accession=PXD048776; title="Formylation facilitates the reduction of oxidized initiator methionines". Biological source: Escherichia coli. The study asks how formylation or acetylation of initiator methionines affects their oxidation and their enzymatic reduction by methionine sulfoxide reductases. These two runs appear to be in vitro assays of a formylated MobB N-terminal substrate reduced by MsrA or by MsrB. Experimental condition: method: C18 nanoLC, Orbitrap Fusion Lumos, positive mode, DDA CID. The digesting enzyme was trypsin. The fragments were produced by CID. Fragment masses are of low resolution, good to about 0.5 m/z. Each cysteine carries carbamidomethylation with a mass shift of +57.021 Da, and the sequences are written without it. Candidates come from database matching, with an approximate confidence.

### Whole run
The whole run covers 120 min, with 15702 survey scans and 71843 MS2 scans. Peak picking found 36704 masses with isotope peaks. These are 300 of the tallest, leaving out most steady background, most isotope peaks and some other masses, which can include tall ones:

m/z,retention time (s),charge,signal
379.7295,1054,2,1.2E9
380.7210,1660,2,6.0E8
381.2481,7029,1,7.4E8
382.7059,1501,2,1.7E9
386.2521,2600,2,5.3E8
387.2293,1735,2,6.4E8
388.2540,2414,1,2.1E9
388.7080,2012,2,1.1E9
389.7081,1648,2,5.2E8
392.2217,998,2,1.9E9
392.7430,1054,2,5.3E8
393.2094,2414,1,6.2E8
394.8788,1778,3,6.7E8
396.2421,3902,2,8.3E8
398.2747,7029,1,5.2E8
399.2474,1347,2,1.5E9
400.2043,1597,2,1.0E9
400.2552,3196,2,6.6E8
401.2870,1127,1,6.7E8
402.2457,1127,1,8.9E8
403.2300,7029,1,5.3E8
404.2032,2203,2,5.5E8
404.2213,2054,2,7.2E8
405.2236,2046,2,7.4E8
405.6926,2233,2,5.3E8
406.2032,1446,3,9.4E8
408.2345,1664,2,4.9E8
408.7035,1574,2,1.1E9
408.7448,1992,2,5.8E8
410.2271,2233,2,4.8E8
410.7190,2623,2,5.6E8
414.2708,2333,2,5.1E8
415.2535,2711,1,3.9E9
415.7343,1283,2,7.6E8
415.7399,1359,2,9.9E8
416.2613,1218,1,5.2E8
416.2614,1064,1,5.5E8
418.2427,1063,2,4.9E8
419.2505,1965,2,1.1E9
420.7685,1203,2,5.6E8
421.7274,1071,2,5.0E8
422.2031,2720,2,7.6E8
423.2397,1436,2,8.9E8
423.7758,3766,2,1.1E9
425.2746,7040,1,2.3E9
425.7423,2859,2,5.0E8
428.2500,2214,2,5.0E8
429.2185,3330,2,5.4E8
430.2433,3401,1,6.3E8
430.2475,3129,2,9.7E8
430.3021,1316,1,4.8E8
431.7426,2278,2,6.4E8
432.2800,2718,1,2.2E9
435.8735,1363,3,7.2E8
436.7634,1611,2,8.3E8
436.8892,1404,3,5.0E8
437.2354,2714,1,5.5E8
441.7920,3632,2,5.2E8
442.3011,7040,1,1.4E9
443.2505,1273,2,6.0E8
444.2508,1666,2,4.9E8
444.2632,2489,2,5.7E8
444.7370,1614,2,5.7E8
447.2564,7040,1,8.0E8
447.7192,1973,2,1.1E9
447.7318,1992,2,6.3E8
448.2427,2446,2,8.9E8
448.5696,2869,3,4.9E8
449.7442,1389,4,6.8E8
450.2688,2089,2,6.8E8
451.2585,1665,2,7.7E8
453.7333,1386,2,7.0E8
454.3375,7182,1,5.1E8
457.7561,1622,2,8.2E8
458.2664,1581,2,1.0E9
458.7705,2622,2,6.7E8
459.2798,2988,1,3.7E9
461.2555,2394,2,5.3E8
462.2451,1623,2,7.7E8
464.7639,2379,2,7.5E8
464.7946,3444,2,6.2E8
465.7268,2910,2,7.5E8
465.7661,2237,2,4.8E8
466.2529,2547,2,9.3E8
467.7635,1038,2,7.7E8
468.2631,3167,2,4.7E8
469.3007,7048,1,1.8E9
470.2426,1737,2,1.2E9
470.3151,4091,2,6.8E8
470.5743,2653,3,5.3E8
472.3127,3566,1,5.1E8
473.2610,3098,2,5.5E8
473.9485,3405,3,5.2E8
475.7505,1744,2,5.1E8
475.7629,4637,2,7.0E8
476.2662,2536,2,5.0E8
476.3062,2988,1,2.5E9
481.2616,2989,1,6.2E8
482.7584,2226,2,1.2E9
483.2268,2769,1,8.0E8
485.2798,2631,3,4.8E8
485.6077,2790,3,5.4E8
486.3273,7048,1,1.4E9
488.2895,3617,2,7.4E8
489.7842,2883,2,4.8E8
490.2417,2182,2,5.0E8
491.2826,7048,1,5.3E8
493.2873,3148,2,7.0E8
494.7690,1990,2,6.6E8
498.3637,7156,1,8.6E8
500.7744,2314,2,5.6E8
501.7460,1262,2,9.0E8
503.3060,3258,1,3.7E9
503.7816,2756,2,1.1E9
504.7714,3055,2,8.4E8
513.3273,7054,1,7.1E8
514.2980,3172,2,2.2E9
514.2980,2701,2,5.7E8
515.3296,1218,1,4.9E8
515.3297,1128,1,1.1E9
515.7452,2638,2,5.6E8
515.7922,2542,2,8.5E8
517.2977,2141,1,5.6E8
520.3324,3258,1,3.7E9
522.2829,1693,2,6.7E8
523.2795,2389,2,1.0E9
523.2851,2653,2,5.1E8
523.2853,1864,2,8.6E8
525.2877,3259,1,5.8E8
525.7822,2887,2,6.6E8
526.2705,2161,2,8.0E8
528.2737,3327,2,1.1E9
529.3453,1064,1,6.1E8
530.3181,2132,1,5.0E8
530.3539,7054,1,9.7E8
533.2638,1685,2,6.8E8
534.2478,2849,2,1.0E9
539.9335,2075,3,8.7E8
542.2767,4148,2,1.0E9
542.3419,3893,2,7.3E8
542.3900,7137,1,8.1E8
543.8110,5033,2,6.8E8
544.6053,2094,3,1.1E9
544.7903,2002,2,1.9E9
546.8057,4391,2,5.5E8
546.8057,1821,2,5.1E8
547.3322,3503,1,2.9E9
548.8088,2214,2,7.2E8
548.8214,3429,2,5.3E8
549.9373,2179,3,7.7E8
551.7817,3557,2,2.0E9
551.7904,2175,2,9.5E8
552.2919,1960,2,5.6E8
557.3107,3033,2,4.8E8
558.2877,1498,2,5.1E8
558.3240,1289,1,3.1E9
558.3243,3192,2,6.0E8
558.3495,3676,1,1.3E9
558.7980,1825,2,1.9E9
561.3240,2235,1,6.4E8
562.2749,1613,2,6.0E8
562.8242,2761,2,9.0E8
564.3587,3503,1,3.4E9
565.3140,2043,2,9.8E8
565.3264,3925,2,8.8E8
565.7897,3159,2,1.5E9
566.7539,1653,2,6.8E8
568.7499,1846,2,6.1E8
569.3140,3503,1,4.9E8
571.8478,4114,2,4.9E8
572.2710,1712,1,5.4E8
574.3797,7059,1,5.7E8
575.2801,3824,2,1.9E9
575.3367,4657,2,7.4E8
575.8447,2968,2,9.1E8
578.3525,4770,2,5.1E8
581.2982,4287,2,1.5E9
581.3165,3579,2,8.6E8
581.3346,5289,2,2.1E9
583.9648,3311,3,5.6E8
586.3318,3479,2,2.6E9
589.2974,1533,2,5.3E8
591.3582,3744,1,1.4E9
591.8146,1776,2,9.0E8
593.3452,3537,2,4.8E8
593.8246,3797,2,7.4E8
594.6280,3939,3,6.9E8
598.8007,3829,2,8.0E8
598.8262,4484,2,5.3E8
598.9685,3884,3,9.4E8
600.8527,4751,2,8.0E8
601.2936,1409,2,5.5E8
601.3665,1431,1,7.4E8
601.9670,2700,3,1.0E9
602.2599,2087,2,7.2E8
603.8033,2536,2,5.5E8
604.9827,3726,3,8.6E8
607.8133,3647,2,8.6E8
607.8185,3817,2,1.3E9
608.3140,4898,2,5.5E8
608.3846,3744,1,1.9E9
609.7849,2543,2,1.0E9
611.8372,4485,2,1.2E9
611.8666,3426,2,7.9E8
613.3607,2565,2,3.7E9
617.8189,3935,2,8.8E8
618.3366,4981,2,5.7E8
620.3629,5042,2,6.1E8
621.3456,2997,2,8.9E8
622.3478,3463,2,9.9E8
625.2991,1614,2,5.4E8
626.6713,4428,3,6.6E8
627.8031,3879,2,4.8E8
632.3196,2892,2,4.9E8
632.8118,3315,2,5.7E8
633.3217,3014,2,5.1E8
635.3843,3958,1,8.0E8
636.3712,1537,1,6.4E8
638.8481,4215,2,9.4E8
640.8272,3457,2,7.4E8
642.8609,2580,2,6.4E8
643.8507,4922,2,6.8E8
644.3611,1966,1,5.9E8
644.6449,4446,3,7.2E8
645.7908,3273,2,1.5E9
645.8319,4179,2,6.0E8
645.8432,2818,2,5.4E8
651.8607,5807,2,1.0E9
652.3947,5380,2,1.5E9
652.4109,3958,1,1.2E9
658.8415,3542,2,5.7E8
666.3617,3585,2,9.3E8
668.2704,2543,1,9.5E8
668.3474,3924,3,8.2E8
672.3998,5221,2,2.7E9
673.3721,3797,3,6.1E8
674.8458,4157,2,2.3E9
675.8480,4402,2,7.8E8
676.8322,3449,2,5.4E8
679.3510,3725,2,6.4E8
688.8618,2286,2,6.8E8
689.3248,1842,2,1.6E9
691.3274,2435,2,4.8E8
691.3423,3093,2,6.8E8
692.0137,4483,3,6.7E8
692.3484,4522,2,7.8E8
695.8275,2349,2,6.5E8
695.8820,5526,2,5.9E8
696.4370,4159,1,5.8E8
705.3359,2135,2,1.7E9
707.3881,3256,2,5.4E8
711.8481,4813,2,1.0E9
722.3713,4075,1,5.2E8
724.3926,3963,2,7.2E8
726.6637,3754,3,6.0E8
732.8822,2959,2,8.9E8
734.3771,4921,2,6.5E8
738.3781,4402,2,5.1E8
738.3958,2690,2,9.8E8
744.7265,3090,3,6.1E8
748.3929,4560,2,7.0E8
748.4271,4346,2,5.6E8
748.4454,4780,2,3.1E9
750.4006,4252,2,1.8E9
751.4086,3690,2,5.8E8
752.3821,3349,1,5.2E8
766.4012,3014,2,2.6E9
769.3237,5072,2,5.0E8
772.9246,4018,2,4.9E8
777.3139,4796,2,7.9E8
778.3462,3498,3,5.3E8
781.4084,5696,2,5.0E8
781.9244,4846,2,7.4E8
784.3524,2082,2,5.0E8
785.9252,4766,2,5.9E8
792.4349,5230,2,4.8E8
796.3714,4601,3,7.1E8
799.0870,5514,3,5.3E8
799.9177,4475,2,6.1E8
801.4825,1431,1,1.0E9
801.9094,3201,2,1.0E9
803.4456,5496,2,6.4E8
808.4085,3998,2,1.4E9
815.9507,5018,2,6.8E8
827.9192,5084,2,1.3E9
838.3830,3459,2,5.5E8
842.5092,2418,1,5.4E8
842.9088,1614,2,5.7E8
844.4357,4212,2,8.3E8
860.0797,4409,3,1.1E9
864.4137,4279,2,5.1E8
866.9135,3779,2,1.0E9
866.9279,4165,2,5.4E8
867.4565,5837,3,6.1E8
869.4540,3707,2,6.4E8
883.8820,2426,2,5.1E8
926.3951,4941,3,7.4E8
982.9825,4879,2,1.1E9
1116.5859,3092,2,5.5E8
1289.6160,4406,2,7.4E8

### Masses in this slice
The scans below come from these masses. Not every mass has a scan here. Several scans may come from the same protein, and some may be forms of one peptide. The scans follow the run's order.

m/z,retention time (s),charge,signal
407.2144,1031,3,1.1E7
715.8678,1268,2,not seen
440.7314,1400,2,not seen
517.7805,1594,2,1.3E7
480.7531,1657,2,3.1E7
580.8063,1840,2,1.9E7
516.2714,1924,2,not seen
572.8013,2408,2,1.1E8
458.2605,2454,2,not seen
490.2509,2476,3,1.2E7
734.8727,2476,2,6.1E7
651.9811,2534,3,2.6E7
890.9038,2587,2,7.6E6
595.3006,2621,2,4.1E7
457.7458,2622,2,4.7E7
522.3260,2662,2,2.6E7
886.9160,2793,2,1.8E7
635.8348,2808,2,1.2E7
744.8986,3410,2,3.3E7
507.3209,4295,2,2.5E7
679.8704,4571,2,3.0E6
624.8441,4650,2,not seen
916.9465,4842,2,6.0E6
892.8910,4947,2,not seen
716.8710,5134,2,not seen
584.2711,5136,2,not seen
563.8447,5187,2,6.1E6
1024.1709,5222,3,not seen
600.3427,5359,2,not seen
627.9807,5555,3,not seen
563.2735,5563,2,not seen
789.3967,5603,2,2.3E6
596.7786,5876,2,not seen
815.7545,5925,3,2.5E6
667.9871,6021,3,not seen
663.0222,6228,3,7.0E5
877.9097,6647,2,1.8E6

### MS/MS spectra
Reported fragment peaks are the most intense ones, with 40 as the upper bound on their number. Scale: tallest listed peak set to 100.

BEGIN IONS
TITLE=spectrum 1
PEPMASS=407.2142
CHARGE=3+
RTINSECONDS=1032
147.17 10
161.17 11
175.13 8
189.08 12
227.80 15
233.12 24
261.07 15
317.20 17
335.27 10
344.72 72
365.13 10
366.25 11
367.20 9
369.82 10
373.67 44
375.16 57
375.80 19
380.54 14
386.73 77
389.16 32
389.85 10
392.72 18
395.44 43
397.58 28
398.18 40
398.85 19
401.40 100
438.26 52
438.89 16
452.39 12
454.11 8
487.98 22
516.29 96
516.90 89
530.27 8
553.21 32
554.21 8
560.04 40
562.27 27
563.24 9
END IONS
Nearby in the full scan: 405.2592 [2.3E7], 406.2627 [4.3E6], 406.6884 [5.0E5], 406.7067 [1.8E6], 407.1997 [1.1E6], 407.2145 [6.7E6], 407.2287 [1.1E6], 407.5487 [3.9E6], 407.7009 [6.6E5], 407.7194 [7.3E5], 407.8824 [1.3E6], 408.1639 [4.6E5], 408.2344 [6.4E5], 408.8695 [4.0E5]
Peptide: TSGVHNIGHAAR
P(correct): 99%
Source protein: 3-oxoacyl-[acyl-carrier-protein] synthase 2 (fabF, P0AAI7)
Annotation: y1 175.13, y3 317.20, y4 454.11, y7++ 369.82, y8++ 438.26, y10++ 516.29, y10+++ 344.72, y11++ 560.04, y11+++ 373.67, b2 189.08, b9++ 452.39, a2 161.17, y9++ or b10++ 487.98, p-H2O+++ 401.40

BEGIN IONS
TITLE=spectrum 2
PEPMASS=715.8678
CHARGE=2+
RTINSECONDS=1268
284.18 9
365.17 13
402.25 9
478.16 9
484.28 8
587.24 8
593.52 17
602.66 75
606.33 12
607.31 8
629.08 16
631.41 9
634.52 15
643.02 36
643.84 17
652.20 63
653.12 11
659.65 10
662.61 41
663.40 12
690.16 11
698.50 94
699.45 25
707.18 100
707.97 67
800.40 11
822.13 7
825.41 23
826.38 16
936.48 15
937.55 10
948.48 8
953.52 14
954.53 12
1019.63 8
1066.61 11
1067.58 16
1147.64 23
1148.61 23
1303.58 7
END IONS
Peptide: INHLQGHFAEHK
P(correct): 99%
Source protein: Small ribosomal subunit protein uS15 (rpsO, P0ADZ4)
Annotation: y2 284.18, y4 484.28, y5 631.41, y7 825.41, y8 953.52, y9 1066.61, y10++ 602.66, y11++ 659.65, b3 365.17, b5 606.33, b6 663.40, b7 800.40, b10 1147.64, b11++ 643.02, y8-NH3 936.48, y10-H2O++ 593.52, p-H2O++ 707.18, y8-NH3 iso1 937.55

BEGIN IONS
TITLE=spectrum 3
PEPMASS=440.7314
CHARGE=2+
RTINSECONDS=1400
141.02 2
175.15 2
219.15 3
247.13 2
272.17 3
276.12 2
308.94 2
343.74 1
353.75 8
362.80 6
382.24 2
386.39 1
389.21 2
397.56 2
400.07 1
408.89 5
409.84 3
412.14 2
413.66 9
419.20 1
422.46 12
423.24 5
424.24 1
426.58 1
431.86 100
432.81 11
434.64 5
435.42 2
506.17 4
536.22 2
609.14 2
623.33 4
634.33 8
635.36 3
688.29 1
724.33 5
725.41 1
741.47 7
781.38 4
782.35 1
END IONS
Peptide: VGTSM(ox)LTR
P(correct): 99%
Source protein: GTPase Der (der, P0A6P6)
Annotation: y1 175.15, y2 276.12, y3 389.21, y4 536.22, y5 623.33, y6 724.33, y6++ 362.80, y7 781.38, b7-H2O 688.29, p-H2O++ 431.86, y6 iso1 725.41, y7 iso1 782.35

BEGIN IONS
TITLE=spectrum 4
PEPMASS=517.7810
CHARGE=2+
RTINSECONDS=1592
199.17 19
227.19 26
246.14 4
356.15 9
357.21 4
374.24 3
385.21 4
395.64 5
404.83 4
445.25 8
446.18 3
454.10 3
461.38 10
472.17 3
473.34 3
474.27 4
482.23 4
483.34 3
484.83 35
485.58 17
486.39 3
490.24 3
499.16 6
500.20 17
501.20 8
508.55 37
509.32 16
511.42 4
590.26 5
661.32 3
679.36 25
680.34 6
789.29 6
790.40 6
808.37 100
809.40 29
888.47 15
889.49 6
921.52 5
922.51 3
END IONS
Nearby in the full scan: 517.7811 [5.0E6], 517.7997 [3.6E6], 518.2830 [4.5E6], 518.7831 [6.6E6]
Peptide: ILESM(ox)AQVK
P(correct): 99%
Source protein: Small ribosomal subunit biogenesis GTPase RsgA (rsgA, P39286)
Annotation: y2 246.14, y3 374.24, y4 445.25, y6 679.36, y7 808.37, y7++ 404.83, y8 921.52, y8++ 461.38, b2 227.19, b3 356.15, b5 590.26, b7 789.29, b8 888.47, a2 199.17, p-H2O++ 508.55, y4 iso1 446.18, y6 iso1 680.34, y7 iso1 809.40, b8 iso1 889.49, y8 iso1 922.51

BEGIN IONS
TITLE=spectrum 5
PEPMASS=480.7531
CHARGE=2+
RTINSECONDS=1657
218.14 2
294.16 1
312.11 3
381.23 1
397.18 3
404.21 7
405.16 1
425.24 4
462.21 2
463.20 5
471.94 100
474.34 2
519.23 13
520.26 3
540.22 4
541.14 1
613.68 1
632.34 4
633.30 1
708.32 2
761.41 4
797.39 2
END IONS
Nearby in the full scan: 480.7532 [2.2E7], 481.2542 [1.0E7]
Peptide: QAELDSVAK
P(correct): 99%
Source protein: Uncharacterized protein YhiI (yhiI, P37626)
Annotation: y2 218.14, y4 404.21, y5 519.23, y6 632.34, y7 761.41, b3-NH3 312.11, b4-NH3 425.24, b5-NH3 540.22, b8-NH3 797.39, p-H2O++ 471.94, y4 iso1 405.16, y5 iso1 520.26, b5-NH3 iso1 541.14, y6 iso1 633.30

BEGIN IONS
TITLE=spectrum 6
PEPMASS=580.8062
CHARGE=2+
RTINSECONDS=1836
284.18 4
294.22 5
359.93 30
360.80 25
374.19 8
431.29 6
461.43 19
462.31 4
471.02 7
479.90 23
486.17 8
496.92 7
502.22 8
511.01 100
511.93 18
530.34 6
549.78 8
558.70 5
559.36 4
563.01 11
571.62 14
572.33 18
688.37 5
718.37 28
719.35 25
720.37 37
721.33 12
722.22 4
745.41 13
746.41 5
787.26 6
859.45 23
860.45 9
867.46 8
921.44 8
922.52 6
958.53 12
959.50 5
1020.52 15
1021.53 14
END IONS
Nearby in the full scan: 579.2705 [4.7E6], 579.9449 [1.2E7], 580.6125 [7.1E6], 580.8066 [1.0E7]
Peptide: TTVNGGTVHFK
P(correct): 99%
Source protein: Type-1 fimbrial protein, A chain (fimA, P04128)
Annotation: y2 294.22, y3 431.29, y6 688.37, y7 745.41, y8 859.45, y9 958.53, y9++ 479.90, b9 867.46, b3-H2O 284.18, a6 502.22, p-H2O++ 571.62, y7 iso1 746.41, y8 iso1 860.45, y9 iso1 959.50

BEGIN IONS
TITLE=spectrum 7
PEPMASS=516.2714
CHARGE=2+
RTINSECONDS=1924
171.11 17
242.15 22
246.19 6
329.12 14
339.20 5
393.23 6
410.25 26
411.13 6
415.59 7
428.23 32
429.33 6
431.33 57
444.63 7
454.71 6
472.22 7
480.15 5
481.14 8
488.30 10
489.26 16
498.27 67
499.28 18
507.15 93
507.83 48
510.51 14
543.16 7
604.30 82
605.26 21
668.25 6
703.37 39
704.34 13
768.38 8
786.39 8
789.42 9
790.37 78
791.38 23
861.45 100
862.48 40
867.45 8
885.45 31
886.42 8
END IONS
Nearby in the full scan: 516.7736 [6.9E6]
Peptide: GIASVDDQVK
P(correct): 99%
Source protein: Potassium binding protein Kbp (kbp, P0ADE6)
Annotation: y2 246.19, y4 489.26, y5 604.30, y6 703.37, y7 790.37, y8 861.45, y8++ 431.33, b2 171.11, b3 242.15, b4 329.12, b5 428.23, b6 543.16, b8 786.39, b9 885.45, y4-NH3 472.22, b5-H2O 410.25, b8-H2O 768.38, b9-H2O 867.45, p-H2O++ 507.15, b5-H2O iso1 411.13, b5 iso1 429.33, y5 iso1 605.26, y6 iso1 704.34, y7 iso1 791.38, y8 iso1 862.48, b9 iso1 886.42

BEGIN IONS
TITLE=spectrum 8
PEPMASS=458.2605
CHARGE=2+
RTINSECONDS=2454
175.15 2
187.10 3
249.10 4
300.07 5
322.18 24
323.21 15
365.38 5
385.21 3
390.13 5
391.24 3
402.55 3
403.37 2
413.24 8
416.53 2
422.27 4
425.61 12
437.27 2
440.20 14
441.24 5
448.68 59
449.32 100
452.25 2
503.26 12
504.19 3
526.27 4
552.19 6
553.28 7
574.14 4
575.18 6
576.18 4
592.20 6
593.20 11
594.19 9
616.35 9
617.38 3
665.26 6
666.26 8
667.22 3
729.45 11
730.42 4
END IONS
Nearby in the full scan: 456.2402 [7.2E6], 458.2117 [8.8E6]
Peptide: GELILNEK
P(correct): 95%
Source protein: Endoribonuclease YicC (yicC, P23839)
Annotation: y3 390.13, y4 503.26, y5 616.35, y6 729.45, b2 187.10, b3 300.07, b4 413.24, b5 526.27, a4 385.21, p-H2O++ 449.32, y4 iso1 504.19, y5 iso1 617.38, y6 iso1 730.42

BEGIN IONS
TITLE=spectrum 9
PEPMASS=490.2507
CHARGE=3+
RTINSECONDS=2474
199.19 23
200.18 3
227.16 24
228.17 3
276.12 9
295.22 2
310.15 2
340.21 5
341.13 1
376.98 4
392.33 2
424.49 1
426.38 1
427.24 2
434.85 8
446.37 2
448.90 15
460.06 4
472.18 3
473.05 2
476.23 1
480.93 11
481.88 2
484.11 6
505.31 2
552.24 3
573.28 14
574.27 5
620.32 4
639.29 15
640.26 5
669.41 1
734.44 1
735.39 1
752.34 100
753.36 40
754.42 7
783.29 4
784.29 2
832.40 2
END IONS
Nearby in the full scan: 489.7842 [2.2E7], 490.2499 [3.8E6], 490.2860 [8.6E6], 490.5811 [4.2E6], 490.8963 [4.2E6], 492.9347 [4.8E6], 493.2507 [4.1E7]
Peptide: DPQEAQNIINAQK
P(correct): 90%
Source protein: UDP-galactopyranose mutase (glf, P37747)
Annotation: y4 460.06, y5 573.28, b7 783.29, b8++ 448.90, b9++ 505.31, y5 iso1 574.27, b7 iso1 784.29

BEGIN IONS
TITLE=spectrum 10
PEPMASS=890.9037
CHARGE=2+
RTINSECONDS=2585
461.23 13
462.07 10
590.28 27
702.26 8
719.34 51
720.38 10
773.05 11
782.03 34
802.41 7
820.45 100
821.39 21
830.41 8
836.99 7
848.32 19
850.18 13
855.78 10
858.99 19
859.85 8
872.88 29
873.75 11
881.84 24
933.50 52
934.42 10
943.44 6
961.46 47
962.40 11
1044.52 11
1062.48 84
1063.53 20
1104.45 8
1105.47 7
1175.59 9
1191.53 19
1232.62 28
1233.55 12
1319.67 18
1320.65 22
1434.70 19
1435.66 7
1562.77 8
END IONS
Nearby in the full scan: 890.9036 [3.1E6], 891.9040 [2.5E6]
Peptide: AM(ox)QDSGLEITEENATR
P(correct): 99%
Source protein: 3-oxoacyl-[acyl-carrier-protein] synthase 2 (fabF, P0AAI7)
Annotation: y4 461.23, y5 590.28, y7 820.45, y8 933.50, y9 1062.48, y10 1175.59, y11 1232.62, y12 1319.67, y13 1434.70, y14 1562.77, y14++ 782.03, b8 848.32, b9 961.46, b11 1191.53, b12 1320.65, y7-H2O 802.41, y14-H2O++ 773.05, b7-NH3 702.26, b8-H2O 830.41, b9-H2O 943.44, y6 or b7 719.34, b10-H2O or y9-H2O 1044.52, p-H2O++ 881.84, y7 iso1 821.39, y8 iso1 934.42, b9 iso1 962.40, y9 iso1 1063.53, y11 iso1 1233.55, y13 iso1 1435.66

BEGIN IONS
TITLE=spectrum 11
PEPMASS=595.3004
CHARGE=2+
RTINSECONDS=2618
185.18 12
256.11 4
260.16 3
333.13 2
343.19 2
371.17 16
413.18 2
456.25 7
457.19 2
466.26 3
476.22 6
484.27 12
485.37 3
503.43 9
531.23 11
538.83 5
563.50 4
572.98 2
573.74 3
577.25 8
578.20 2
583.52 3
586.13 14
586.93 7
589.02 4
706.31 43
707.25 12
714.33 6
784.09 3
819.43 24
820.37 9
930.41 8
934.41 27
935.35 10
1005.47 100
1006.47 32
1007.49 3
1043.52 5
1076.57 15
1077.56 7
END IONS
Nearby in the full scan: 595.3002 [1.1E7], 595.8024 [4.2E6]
Peptide: IAADIDDSELK
P(correct): 99%
Source protein: Uncharacterized protein YhiI (yhiI, P37626)
Annotation: y2 260.16, y4 476.22, y6 706.31, y7 819.43, y8 934.41, y9 1005.47, y9++ 503.43, y10 1076.57, y10++ 538.83, b2 185.18, b3 256.11, b4 371.17, b5 484.27, b7 714.33, b9 930.41, b10 1043.52, b5-H2O 466.26, a4 343.19, a5 456.25, p-H2O++ 586.13, b5 iso1 485.37, y6 iso1 707.25, y7 iso1 820.37, y8 iso1 935.35, y9 iso1 1006.47, y10 iso1 1077.56

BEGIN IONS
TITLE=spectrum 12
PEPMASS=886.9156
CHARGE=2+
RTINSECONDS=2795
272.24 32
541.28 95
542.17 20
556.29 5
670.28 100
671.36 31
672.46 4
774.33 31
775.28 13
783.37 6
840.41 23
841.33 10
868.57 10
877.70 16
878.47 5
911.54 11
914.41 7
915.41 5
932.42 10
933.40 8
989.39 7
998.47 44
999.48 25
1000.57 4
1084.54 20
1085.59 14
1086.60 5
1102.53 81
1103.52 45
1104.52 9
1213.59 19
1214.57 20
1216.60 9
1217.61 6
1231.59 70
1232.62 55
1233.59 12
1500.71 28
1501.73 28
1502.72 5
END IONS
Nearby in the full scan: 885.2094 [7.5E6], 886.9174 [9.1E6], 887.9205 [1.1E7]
Peptide: NEANNQEPFWLHSGK via the M+2 peak
P(correct): 45%
Source protein: Inorganic triphosphatase (ygiF, P30871), if the peptide is right
Annotation: y5 541.28, b7-NH3 783.37, b10-NH3 1213.59, y5 iso1 542.17

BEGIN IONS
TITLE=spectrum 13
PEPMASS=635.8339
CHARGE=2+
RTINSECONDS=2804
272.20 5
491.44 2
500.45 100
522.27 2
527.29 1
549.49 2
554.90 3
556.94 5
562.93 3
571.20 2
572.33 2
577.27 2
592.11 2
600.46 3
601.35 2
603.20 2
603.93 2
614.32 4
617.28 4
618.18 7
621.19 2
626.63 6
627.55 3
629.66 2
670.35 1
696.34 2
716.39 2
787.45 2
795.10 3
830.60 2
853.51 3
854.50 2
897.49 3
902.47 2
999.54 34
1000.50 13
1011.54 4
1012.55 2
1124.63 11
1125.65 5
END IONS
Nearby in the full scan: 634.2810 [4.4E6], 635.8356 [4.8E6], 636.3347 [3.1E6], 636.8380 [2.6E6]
Peptide: TGIPDADKVNIQ
P(correct): 99%
Source protein: Potassium binding protein Kbp (kbp, P0ADE6)
Annotation: y6 716.39, y9 999.54, y9++ 500.45, y10++ 556.94, b3 272.20, b7 670.35, b9 897.49, b10 1011.54, b11 1124.63, b11++ 562.93, y9-H2O++ 491.44, y9 iso1 1000.50, b10 iso1 1012.55, b11 iso1 1125.65

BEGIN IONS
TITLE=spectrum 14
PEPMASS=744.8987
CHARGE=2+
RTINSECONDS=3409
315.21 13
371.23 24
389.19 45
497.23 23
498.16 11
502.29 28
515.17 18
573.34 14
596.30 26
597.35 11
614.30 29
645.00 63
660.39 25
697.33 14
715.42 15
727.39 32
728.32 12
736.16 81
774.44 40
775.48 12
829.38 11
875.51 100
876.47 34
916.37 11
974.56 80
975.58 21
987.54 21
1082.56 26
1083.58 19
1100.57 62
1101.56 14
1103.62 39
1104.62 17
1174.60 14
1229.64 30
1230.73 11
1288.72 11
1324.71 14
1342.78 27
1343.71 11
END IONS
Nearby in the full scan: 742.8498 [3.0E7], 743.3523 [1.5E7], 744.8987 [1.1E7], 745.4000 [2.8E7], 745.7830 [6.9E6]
Peptide: SINAEVTNSAIELK
P(correct): 99%
Source protein: Endoribonuclease YicC (yicC, P23839)
Annotation: y3 389.19, y4 502.29, y5 573.34, y6 660.39, y7 774.44, y8 875.51, y9 974.56, y10 1103.62, y11 1174.60, y12 1288.72, y12++ 645.00, b3 315.21, b5 515.17, b6 614.30, b7 715.42, b8 829.38, b9 916.37, b10 987.54, b11 1100.57, b12 1229.64, b13 1342.78, y3-H2O 371.23, b5-H2O 497.23, b6-H2O 596.30, b7-H2O 697.33, b11-H2O 1082.56, b13-H2O 1324.71, p-H2O++ 736.16, y7 iso1 775.48, y8 iso1 876.47, y9 iso1 975.58, b11 iso1 1101.56, y10 iso1 1104.62, b12 iso1 1230.73, b13 iso1 1343.71

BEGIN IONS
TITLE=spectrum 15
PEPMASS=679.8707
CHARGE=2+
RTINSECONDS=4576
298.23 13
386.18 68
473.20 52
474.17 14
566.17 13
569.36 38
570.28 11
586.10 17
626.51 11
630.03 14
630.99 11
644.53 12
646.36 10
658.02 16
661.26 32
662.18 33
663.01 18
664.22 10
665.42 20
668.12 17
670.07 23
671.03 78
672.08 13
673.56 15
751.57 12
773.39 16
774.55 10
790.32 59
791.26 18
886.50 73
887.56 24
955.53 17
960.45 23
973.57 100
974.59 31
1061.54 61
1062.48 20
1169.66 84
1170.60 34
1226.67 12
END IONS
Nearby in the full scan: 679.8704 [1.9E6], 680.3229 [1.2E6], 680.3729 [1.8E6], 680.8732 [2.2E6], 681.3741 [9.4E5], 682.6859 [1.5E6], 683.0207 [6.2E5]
Peptide: VVVTGLGM(ox)LSPVGN
P(correct): 99%
Source protein: 3-oxoacyl-[acyl-carrier-protein] synthase 2 (fabF, P0AAI7)
Annotation: y4 386.18, y5 473.20, y8 790.32, y10 960.45, y11 1061.54, b3 298.23, b6 569.36, b7 626.51, b8 773.39, b9 886.50, b10 973.57, b12 1169.66, b13 1226.67, b10-H2O 955.53, p-H2O++ 671.03, y5 iso1 474.17, b6 iso1 570.28, b8 iso1 774.55, y8 iso1 791.26, b9 iso1 887.56, b10 iso1 974.59, y11 iso1 1062.48, b12 iso1 1170.60

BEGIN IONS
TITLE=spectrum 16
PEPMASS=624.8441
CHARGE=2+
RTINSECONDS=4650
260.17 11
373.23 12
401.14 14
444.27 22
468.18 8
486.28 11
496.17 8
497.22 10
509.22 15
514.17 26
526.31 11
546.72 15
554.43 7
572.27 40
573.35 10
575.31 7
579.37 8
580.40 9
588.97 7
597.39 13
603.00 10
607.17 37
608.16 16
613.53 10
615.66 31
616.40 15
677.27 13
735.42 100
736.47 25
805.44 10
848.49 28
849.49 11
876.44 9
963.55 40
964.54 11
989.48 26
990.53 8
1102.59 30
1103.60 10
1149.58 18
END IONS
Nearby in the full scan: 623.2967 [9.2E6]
Peptide: VGEDLYQALIK
P(correct): 99%
Source protein: UDP-galactopyranose mutase (glf, P37747)
Annotation: y2 260.17, y3 373.23, y4 444.27, y5 572.27, y6 735.42, y7 848.49, y8 963.55, y9++ 546.72, y10 1149.58, y10++ 575.31, b4 401.14, b5 514.17, b6 677.27, b7 805.44, b8 876.44, b9 989.48, b10 1102.59, y5-H2O 554.43, b5-H2O 496.17, p-H2O++ 615.66, y5 iso1 573.35, y6 iso1 736.47, y7 iso1 849.49, y8 iso1 964.54, b9 iso1 990.53, b10 iso1 1103.60

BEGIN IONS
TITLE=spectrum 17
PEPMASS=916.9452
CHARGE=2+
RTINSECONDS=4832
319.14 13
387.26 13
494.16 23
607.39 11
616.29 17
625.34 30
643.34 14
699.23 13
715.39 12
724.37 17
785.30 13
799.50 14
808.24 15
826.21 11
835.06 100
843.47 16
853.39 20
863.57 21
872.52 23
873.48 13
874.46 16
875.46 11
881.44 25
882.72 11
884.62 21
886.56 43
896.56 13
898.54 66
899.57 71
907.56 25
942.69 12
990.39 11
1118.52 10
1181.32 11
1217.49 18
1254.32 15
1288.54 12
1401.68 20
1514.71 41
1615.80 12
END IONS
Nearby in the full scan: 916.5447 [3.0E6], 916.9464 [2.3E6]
Peptide: DANDTGSTEVQVALLTAQ
P(correct): 90%
Source protein: Small ribosomal subunit protein uS15 (rpsO, P0ADZ4)
Annotation: y3 319.14, y6 616.29, y7 715.39, y8 843.47, y9 942.69, b10 990.39, b11 1118.52, b12 1217.49, b13 1288.54, b14 1401.68, b15 1514.71, b16 1615.80, b7-H2O 643.34

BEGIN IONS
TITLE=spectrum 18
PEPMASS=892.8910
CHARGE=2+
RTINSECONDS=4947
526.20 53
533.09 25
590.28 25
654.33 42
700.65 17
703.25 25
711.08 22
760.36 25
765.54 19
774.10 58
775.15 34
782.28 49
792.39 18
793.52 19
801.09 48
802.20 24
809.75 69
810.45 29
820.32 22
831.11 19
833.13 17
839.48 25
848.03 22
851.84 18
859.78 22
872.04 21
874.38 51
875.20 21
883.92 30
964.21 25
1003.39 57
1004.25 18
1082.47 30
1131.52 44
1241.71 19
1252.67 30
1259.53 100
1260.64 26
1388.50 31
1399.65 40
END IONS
Peptide: ADPLEQGAGDQGLM(ox)FGY
P(correct): 99%
Source protein: S-adenosylmethionine synthase (metK, P0A819)
Annotation: y4 533.09, y6 703.25, y9 1003.39, y11 1131.52, y12 1259.53, y13 1388.50, b5 526.20, b6 654.33, b8 782.28, b9 839.48, b11 1082.47, b13 1252.67, b14 1399.65, p-H2O++ 883.92, y9 iso1 1004.25, y12 iso1 1260.64

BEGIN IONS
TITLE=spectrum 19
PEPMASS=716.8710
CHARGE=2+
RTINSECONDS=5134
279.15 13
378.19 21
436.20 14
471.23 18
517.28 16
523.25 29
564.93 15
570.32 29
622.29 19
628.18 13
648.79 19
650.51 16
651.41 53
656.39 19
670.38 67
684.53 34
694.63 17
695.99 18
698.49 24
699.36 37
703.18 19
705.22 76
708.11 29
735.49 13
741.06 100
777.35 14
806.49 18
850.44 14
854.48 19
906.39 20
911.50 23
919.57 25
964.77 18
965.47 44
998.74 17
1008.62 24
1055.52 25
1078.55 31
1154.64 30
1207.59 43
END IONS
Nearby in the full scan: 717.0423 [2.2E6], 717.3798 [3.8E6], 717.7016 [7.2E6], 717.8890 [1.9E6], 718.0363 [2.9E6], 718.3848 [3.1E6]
Peptide: TLQAIEDANVVM(ox)L
P(correct): 65%
Source protein: GTPase Der (der, P0A6P6), if the peptide is right
Annotation: y2 279.15, y3 378.19, y7 777.35, y8 906.39, b6 656.39, b10 1055.52, b11 1154.64, p-H2O++ 708.11

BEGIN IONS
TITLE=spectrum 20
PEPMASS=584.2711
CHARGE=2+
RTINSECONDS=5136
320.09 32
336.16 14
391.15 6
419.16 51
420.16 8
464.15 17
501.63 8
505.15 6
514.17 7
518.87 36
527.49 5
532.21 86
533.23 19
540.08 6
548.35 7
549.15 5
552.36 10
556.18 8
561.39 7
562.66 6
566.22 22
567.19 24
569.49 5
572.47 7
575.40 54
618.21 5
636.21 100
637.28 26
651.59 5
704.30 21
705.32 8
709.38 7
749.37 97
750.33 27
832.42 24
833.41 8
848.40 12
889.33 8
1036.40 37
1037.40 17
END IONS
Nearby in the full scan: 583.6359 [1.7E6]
Peptide: DGFVLGDGAGM(ox)L
P(correct): 99%
Source protein: 3-oxoacyl-[acyl-carrier-protein] synthase 2 (fabF, P0AAI7)
Annotation: y3 336.16, y5 464.15, y7 636.21, y8 749.37, y9 848.40, b3 320.09, b4 419.16, b5 532.21, b7 704.30, b9 832.42, b10 889.33, b11 1036.40, y7-H2O 618.21, b5-H2O 514.17, a4 391.15, p-H2O++ 575.40, b4 iso1 420.16, b5 iso1 533.23, y7 iso1 637.28, b7 iso1 705.32, y8 iso1 750.33, b9 iso1 833.41, b11 iso1 1037.40

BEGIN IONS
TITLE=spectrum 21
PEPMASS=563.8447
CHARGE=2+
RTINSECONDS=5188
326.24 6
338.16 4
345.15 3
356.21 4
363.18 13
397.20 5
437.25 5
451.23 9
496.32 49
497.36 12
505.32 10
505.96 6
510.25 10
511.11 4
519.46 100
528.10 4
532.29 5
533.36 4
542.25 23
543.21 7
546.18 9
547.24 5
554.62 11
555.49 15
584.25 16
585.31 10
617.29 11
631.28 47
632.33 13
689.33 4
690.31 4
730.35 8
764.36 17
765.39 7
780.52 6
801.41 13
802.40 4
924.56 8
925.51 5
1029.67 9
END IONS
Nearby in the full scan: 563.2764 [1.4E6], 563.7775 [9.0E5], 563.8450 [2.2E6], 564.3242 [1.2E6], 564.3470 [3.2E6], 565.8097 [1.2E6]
Peptide: ILVAVGNISGIA
P(correct): 90%
Source protein: Potassium binding protein Kbp (kbp, P0ADE6)
Annotation: y7 631.28, y8 730.35, y9 801.41, b3 326.24, b4 397.20, b5 496.32, b8 780.52, b10 924.56, p-H2O++ 554.62, b5 iso1 497.36, y7 iso1 632.33, y9 iso1 802.40, b10 iso1 925.51

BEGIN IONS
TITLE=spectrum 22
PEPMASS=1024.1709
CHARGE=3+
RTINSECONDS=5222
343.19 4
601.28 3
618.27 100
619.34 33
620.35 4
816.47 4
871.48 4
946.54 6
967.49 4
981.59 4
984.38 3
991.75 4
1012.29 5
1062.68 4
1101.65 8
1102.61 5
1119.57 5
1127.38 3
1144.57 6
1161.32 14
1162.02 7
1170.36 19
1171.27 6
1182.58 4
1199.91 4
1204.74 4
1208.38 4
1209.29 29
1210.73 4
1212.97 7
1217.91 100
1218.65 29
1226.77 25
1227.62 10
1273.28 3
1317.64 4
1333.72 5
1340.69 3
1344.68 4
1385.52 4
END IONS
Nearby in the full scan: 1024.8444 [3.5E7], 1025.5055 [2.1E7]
Peptide: TGAALTLDGATFSSETTLN(deam)NGTNTIPFQAR
P(correct): 35%
Close rivals: TGAALTLDGATFSSETTLNN(deam)GTNTIPFQAR - 20%
Too few site-determining ions to place the modification firmly.
Source protein: Type-1 fimbrial protein, A chain (fimA, P04128), if the peptide is right
Annotation (best match): y5 618.27, y8 946.54, y11 1218.65, y12 1333.72, b10 871.48, b12 1119.57, b24++ 1170.36, b25++ 1226.77, y18-H2O++ 967.49, b12-H2O 1101.65, b24-H2O++ 1161.32, b25-H2O++ 1217.91, y5 iso1 619.34, b12-H2O iso1 1102.61

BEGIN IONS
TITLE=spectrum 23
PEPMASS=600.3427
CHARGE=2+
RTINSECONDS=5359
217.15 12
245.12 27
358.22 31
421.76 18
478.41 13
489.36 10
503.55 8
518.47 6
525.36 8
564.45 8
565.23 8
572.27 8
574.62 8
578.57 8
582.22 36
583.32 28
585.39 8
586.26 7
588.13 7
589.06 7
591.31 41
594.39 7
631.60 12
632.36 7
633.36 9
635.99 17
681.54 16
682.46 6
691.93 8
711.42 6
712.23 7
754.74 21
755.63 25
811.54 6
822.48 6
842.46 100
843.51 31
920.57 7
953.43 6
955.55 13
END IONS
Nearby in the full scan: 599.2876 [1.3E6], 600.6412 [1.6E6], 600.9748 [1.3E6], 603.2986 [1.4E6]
Peptide: FPLKELNNPK
P(correct): 98%
Source protein: H repeat-associated putative transposase YbfD (ybfD, P28916)
Annotation: y5 585.39, y7 842.46, y8 955.55, y8++ 478.41, b2 245.12, b6-NH3 711.42, a2 217.15, y3 or b3 358.22, y7++ or b7++ 421.76, p-H2O++ 591.31, y7 iso1 843.51

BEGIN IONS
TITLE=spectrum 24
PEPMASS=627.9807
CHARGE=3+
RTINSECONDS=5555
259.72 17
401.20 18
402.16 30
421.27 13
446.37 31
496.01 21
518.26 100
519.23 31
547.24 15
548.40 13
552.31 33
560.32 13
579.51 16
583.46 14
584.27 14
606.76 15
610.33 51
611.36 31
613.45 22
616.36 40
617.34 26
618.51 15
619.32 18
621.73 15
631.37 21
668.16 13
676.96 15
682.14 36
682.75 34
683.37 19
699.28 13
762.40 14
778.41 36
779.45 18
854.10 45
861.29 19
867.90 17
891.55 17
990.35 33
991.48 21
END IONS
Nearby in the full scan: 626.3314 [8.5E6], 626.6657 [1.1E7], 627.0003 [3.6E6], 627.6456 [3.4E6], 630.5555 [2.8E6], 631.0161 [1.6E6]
Peptide: no confident match

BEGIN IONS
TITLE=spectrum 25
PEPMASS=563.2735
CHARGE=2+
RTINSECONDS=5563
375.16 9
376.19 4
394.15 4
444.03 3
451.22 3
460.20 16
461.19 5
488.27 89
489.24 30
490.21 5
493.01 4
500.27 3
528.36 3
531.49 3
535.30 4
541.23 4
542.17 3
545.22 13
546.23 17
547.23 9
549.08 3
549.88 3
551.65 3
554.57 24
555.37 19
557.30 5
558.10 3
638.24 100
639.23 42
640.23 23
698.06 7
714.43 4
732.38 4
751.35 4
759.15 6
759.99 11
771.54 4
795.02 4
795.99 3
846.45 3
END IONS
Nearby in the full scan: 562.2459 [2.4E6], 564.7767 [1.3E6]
Peptide: LFNLPFNM(ox)N
P(correct): 99%
Source protein: UDP-galactopyranose mutase (glf, P37747)
Annotation: y3 394.15, y4 541.23, y5 638.24, y6 751.35, b3 375.16, b4 488.27, b6 732.38, b7 846.45, b6-H2O 714.43, a5 557.30, p-H2O++ 554.57, b4 iso1 489.24, y5 iso1 639.23

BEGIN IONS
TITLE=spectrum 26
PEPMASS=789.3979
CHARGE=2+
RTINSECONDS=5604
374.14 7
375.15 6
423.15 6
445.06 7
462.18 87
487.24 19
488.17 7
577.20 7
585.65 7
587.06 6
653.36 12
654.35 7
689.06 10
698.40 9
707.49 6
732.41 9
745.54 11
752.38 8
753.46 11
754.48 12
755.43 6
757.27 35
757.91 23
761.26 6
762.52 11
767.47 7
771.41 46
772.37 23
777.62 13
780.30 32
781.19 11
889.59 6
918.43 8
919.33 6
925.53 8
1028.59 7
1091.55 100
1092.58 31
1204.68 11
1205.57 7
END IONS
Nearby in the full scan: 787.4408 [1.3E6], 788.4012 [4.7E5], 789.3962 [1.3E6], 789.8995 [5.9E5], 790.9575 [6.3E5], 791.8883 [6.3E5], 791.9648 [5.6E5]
Peptide: M(ox)PELPELVYDSLR
P(correct): 90%
Source protein: Probable protein kinase UbiB (ubiB, P0A6A1)
Annotation: y5 653.36, y6 752.38, y9 1091.55, y10 1204.68, b3 374.14, b4 487.24, b8 925.53, p-H2O++ 780.30, b4 iso1 488.17, y9 iso1 1092.58, y10 iso1 1205.57

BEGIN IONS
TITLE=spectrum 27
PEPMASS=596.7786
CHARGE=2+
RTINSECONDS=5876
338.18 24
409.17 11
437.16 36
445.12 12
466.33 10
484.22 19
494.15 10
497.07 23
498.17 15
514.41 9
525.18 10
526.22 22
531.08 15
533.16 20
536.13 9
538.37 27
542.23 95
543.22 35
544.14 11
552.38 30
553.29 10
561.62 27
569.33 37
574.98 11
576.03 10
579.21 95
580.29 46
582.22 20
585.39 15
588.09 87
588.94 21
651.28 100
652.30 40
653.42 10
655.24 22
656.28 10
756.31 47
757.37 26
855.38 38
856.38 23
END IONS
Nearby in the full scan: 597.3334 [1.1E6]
Peptide: GTDYTIGFFTA
P(correct): 55%
Source protein: ATP-dependent 6-phosphofructokinase isozyme 1 (pfkA, P0A797), if the peptide is right
Annotation: y3 338.18, y5 542.23, y6 655.24, y7 756.31, b4 437.16, b6 651.28, b8 855.38, a4 409.17, p-H2O++ 588.09, y5 iso1 543.22, b6 iso1 652.30, y6 iso1 656.28, y7 iso1 757.37, b8 iso1 856.38

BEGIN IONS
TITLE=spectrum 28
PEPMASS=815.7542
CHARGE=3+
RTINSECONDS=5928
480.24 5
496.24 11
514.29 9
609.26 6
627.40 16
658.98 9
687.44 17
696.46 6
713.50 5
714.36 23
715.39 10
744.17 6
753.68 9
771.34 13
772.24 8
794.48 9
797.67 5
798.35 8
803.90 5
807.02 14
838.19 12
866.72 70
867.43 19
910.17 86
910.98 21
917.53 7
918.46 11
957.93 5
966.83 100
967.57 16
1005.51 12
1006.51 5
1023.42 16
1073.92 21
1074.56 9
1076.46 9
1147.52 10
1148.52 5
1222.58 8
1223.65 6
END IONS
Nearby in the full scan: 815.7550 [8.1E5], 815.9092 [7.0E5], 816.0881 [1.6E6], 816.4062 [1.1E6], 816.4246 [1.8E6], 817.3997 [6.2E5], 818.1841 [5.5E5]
Peptide: ADITLISGSTLGGAEYVAEHLAEK
P(correct): 90%
Source protein: Protein MioC (mioC, P58208)
Annotation: y12++ 658.98, y13++ 687.44, y14++ 744.17, y15++ 794.48, y16++ 838.19, y17++ 866.72, y18++ 910.17, y19++ 966.83, y20++ 1023.42, y21++ 1073.92, b5 514.29, b6 627.40, b7 714.36, b8 771.34, b10++ 480.24, b6-H2O 609.26, b7-H2O 696.46, b22-H2O++ 1076.46, b5-H2O or y14+++ 496.24, b7 iso1 715.39, b8 iso1 772.24

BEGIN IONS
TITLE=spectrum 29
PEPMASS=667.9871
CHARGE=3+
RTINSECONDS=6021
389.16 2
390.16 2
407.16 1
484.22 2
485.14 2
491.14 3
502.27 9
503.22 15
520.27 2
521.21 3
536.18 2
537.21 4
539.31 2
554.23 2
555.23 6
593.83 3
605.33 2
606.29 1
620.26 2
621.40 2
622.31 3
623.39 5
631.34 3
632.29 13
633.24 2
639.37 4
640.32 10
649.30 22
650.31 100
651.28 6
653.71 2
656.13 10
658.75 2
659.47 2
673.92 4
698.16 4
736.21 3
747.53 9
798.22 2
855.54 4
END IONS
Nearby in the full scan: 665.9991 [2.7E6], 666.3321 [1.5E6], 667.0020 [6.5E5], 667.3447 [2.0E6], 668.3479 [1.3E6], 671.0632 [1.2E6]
Peptide: EYDTFCGAIDKLEAELK
P(correct): 90%
Source protein: Protein MioC (mioC, P58208)
Annotation: y3 389.16, y11++ 593.83, y12++ 673.92, y13++ 747.53, b5 656.13, b11++ 650.31, b3-H2O 390.16, b4-H2O 491.14

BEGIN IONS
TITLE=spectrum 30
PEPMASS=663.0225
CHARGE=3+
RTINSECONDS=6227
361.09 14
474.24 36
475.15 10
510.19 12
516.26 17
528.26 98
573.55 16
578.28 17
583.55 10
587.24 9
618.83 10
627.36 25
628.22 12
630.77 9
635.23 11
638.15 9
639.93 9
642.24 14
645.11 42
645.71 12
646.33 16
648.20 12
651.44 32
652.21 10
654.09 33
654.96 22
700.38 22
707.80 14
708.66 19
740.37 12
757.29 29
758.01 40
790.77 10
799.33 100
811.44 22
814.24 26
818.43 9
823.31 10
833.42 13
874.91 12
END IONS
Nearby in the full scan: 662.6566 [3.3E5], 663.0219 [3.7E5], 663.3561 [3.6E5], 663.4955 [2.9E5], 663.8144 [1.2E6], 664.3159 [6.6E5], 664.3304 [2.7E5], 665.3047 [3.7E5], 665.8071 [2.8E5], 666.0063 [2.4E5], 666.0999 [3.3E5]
Peptide: TLQAIEDANVVM(ox)LVIDAR
P(correct): 90%
Source protein: GTPase Der (der, P0A6P6)
Annotation: y3 361.09, y4 474.24, y7 833.42, y9++ 516.26, y15++ 823.31, b10++ 528.26, b12++ 651.44, b13++ 707.80, b14++ 757.29, y10++ or y5 573.55, y4 iso1 475.15

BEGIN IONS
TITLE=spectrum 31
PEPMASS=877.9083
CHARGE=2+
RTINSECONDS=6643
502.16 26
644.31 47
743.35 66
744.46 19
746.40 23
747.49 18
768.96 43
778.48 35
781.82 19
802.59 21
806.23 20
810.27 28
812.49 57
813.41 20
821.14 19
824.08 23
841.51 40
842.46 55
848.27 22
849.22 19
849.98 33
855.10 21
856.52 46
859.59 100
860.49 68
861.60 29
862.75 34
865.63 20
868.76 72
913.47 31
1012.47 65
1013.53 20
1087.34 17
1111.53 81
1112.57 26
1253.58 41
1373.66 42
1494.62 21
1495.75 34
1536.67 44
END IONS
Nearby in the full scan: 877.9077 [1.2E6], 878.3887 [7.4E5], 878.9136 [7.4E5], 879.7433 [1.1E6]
Peptide: TDGLDPDQAVVDFYSL
P(correct): 90%
Source protein: GTPase Der (der, P0A6P6)
Annotation: y5 644.31, y6 743.35, y7 842.46, y8 913.47, y11 1253.58, b5 502.16, b10 1012.47, b11 1111.53, b13 1373.66, b14 1536.67, p-H2O++ 868.76, y6 iso1 744.46, b10 iso1 1013.53, b11 iso1 1112.57

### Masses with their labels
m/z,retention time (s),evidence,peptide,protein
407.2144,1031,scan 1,TSGVHNIGHAAR,fabF
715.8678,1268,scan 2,INHLQGHFAEHK,rpsO
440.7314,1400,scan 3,VGTSM(ox)LTR,der
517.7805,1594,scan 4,ILESM(ox)AQVK,rsgA
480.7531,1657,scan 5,QAELDSVAK,yhiI
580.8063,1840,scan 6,TTVNGGTVHFK,fimA
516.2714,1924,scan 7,GIASVDDQVK,kbp
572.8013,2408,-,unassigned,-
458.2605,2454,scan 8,GELILNEK,yicC
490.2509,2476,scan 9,DPQEAQNIINAQK,glf
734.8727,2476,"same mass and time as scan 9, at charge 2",DPQEAQNIINAQK,glf
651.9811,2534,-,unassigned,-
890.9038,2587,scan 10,AM(ox)QDSGLEITEENATR,fabF
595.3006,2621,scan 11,IAADIDDSELK,yhiI
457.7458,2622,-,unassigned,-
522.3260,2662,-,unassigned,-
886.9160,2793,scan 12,NEANNQEPFWLHSGK via the M+2 peak (only a guess),"ygiF, if the peptide is right"
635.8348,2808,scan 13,TGIPDADKVNIQ,kbp
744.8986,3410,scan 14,SINAEVTNSAIELK,yicC
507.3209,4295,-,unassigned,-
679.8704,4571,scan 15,VVVTGLGM(ox)LSPVGN,fabF
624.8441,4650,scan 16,VGEDLYQALIK,glf
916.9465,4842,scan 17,DANDTGSTEVQVALLTAQ,rpsO
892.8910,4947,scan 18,ADPLEQGAGDQGLM(ox)FGY,metK
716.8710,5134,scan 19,TLQAIEDANVVM(ox)L (uncertain),"der, if the peptide is right"
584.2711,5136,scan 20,DGFVLGDGAGM(ox)L,fabF
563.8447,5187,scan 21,ILVAVGNISGIA,kbp
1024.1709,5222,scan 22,TGAALTLDGATFSSETTLN(deam)NGTNTIPFQAR (only a guess),"fimA, if the peptide is right"
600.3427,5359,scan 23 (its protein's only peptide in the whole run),FPLKELNNPK,ybfD (rests on one peptide)
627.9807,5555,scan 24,unassigned,-
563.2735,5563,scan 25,LFNLPFNM(ox)N,glf
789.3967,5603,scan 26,M(ox)PELPELVYDSLR,ubiB
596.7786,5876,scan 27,GTDYTIGFFTA (uncertain),"pfkA, if the peptide is right"
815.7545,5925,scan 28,ADITLISGSTLGGAEYVAEHLAEK,mioC
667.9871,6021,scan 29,EYDTFCGAIDKLEAELK,mioC
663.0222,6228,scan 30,TLQAIEDANVVM(ox)LVIDAR,der
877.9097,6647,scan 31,TDGLDPDQAVVDFYSL,der

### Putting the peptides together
- Scans 1, 10, 15 and 20: 4 peptides of 3-oxoacyl-[acyl-carrier-protein] synthase 2 (fabF, P0AAI7). These scans cover residues 6-19, 85-100, 165-176 and 228-239 of its 413 residues.
- Scans 2 and 17: 2 peptides of Small ribosomal subunit protein uS15 (rpsO, P0ADZ4). These scans cover residues 18-47 of its 89 residues.
- Scans 3, 30 and 31: 3 peptides of GTPase Der (der, P0A6P6). These scans cover residues 120-135, 278-295 and 379-386 of its 490 residues. Scan 19 may belong here too.
- Scans 5 and 11: 2 peptides of Uncharacterized protein YhiI (yhiI, P37626). These scans cover residues 126-134 and 205-215 of its 355 residues.
- Scans 7, 13 and 21: 3 peptides of Potassium binding protein Kbp (kbp, P0ADE6). These scans cover residues 38-49 and 70-88 of its 149 residues.
- Scans 8 and 14: 2 peptides of Endoribonuclease YicC (yicC, P23839). These scans cover residues 76-83 and 260-273 of its 287 residues.
- Scans 9, 16 and 25: 3 peptides of UDP-galactopyranose mutase (glf, P37747). These scans cover residues 90-98, 108-120 and 139-149 of its 367 residues.
- Scans 28 and 29: 2 peptides of Protein MioC (mioC, P58208). These scans cover residues 2-25 and 94-110 of its 147 residues.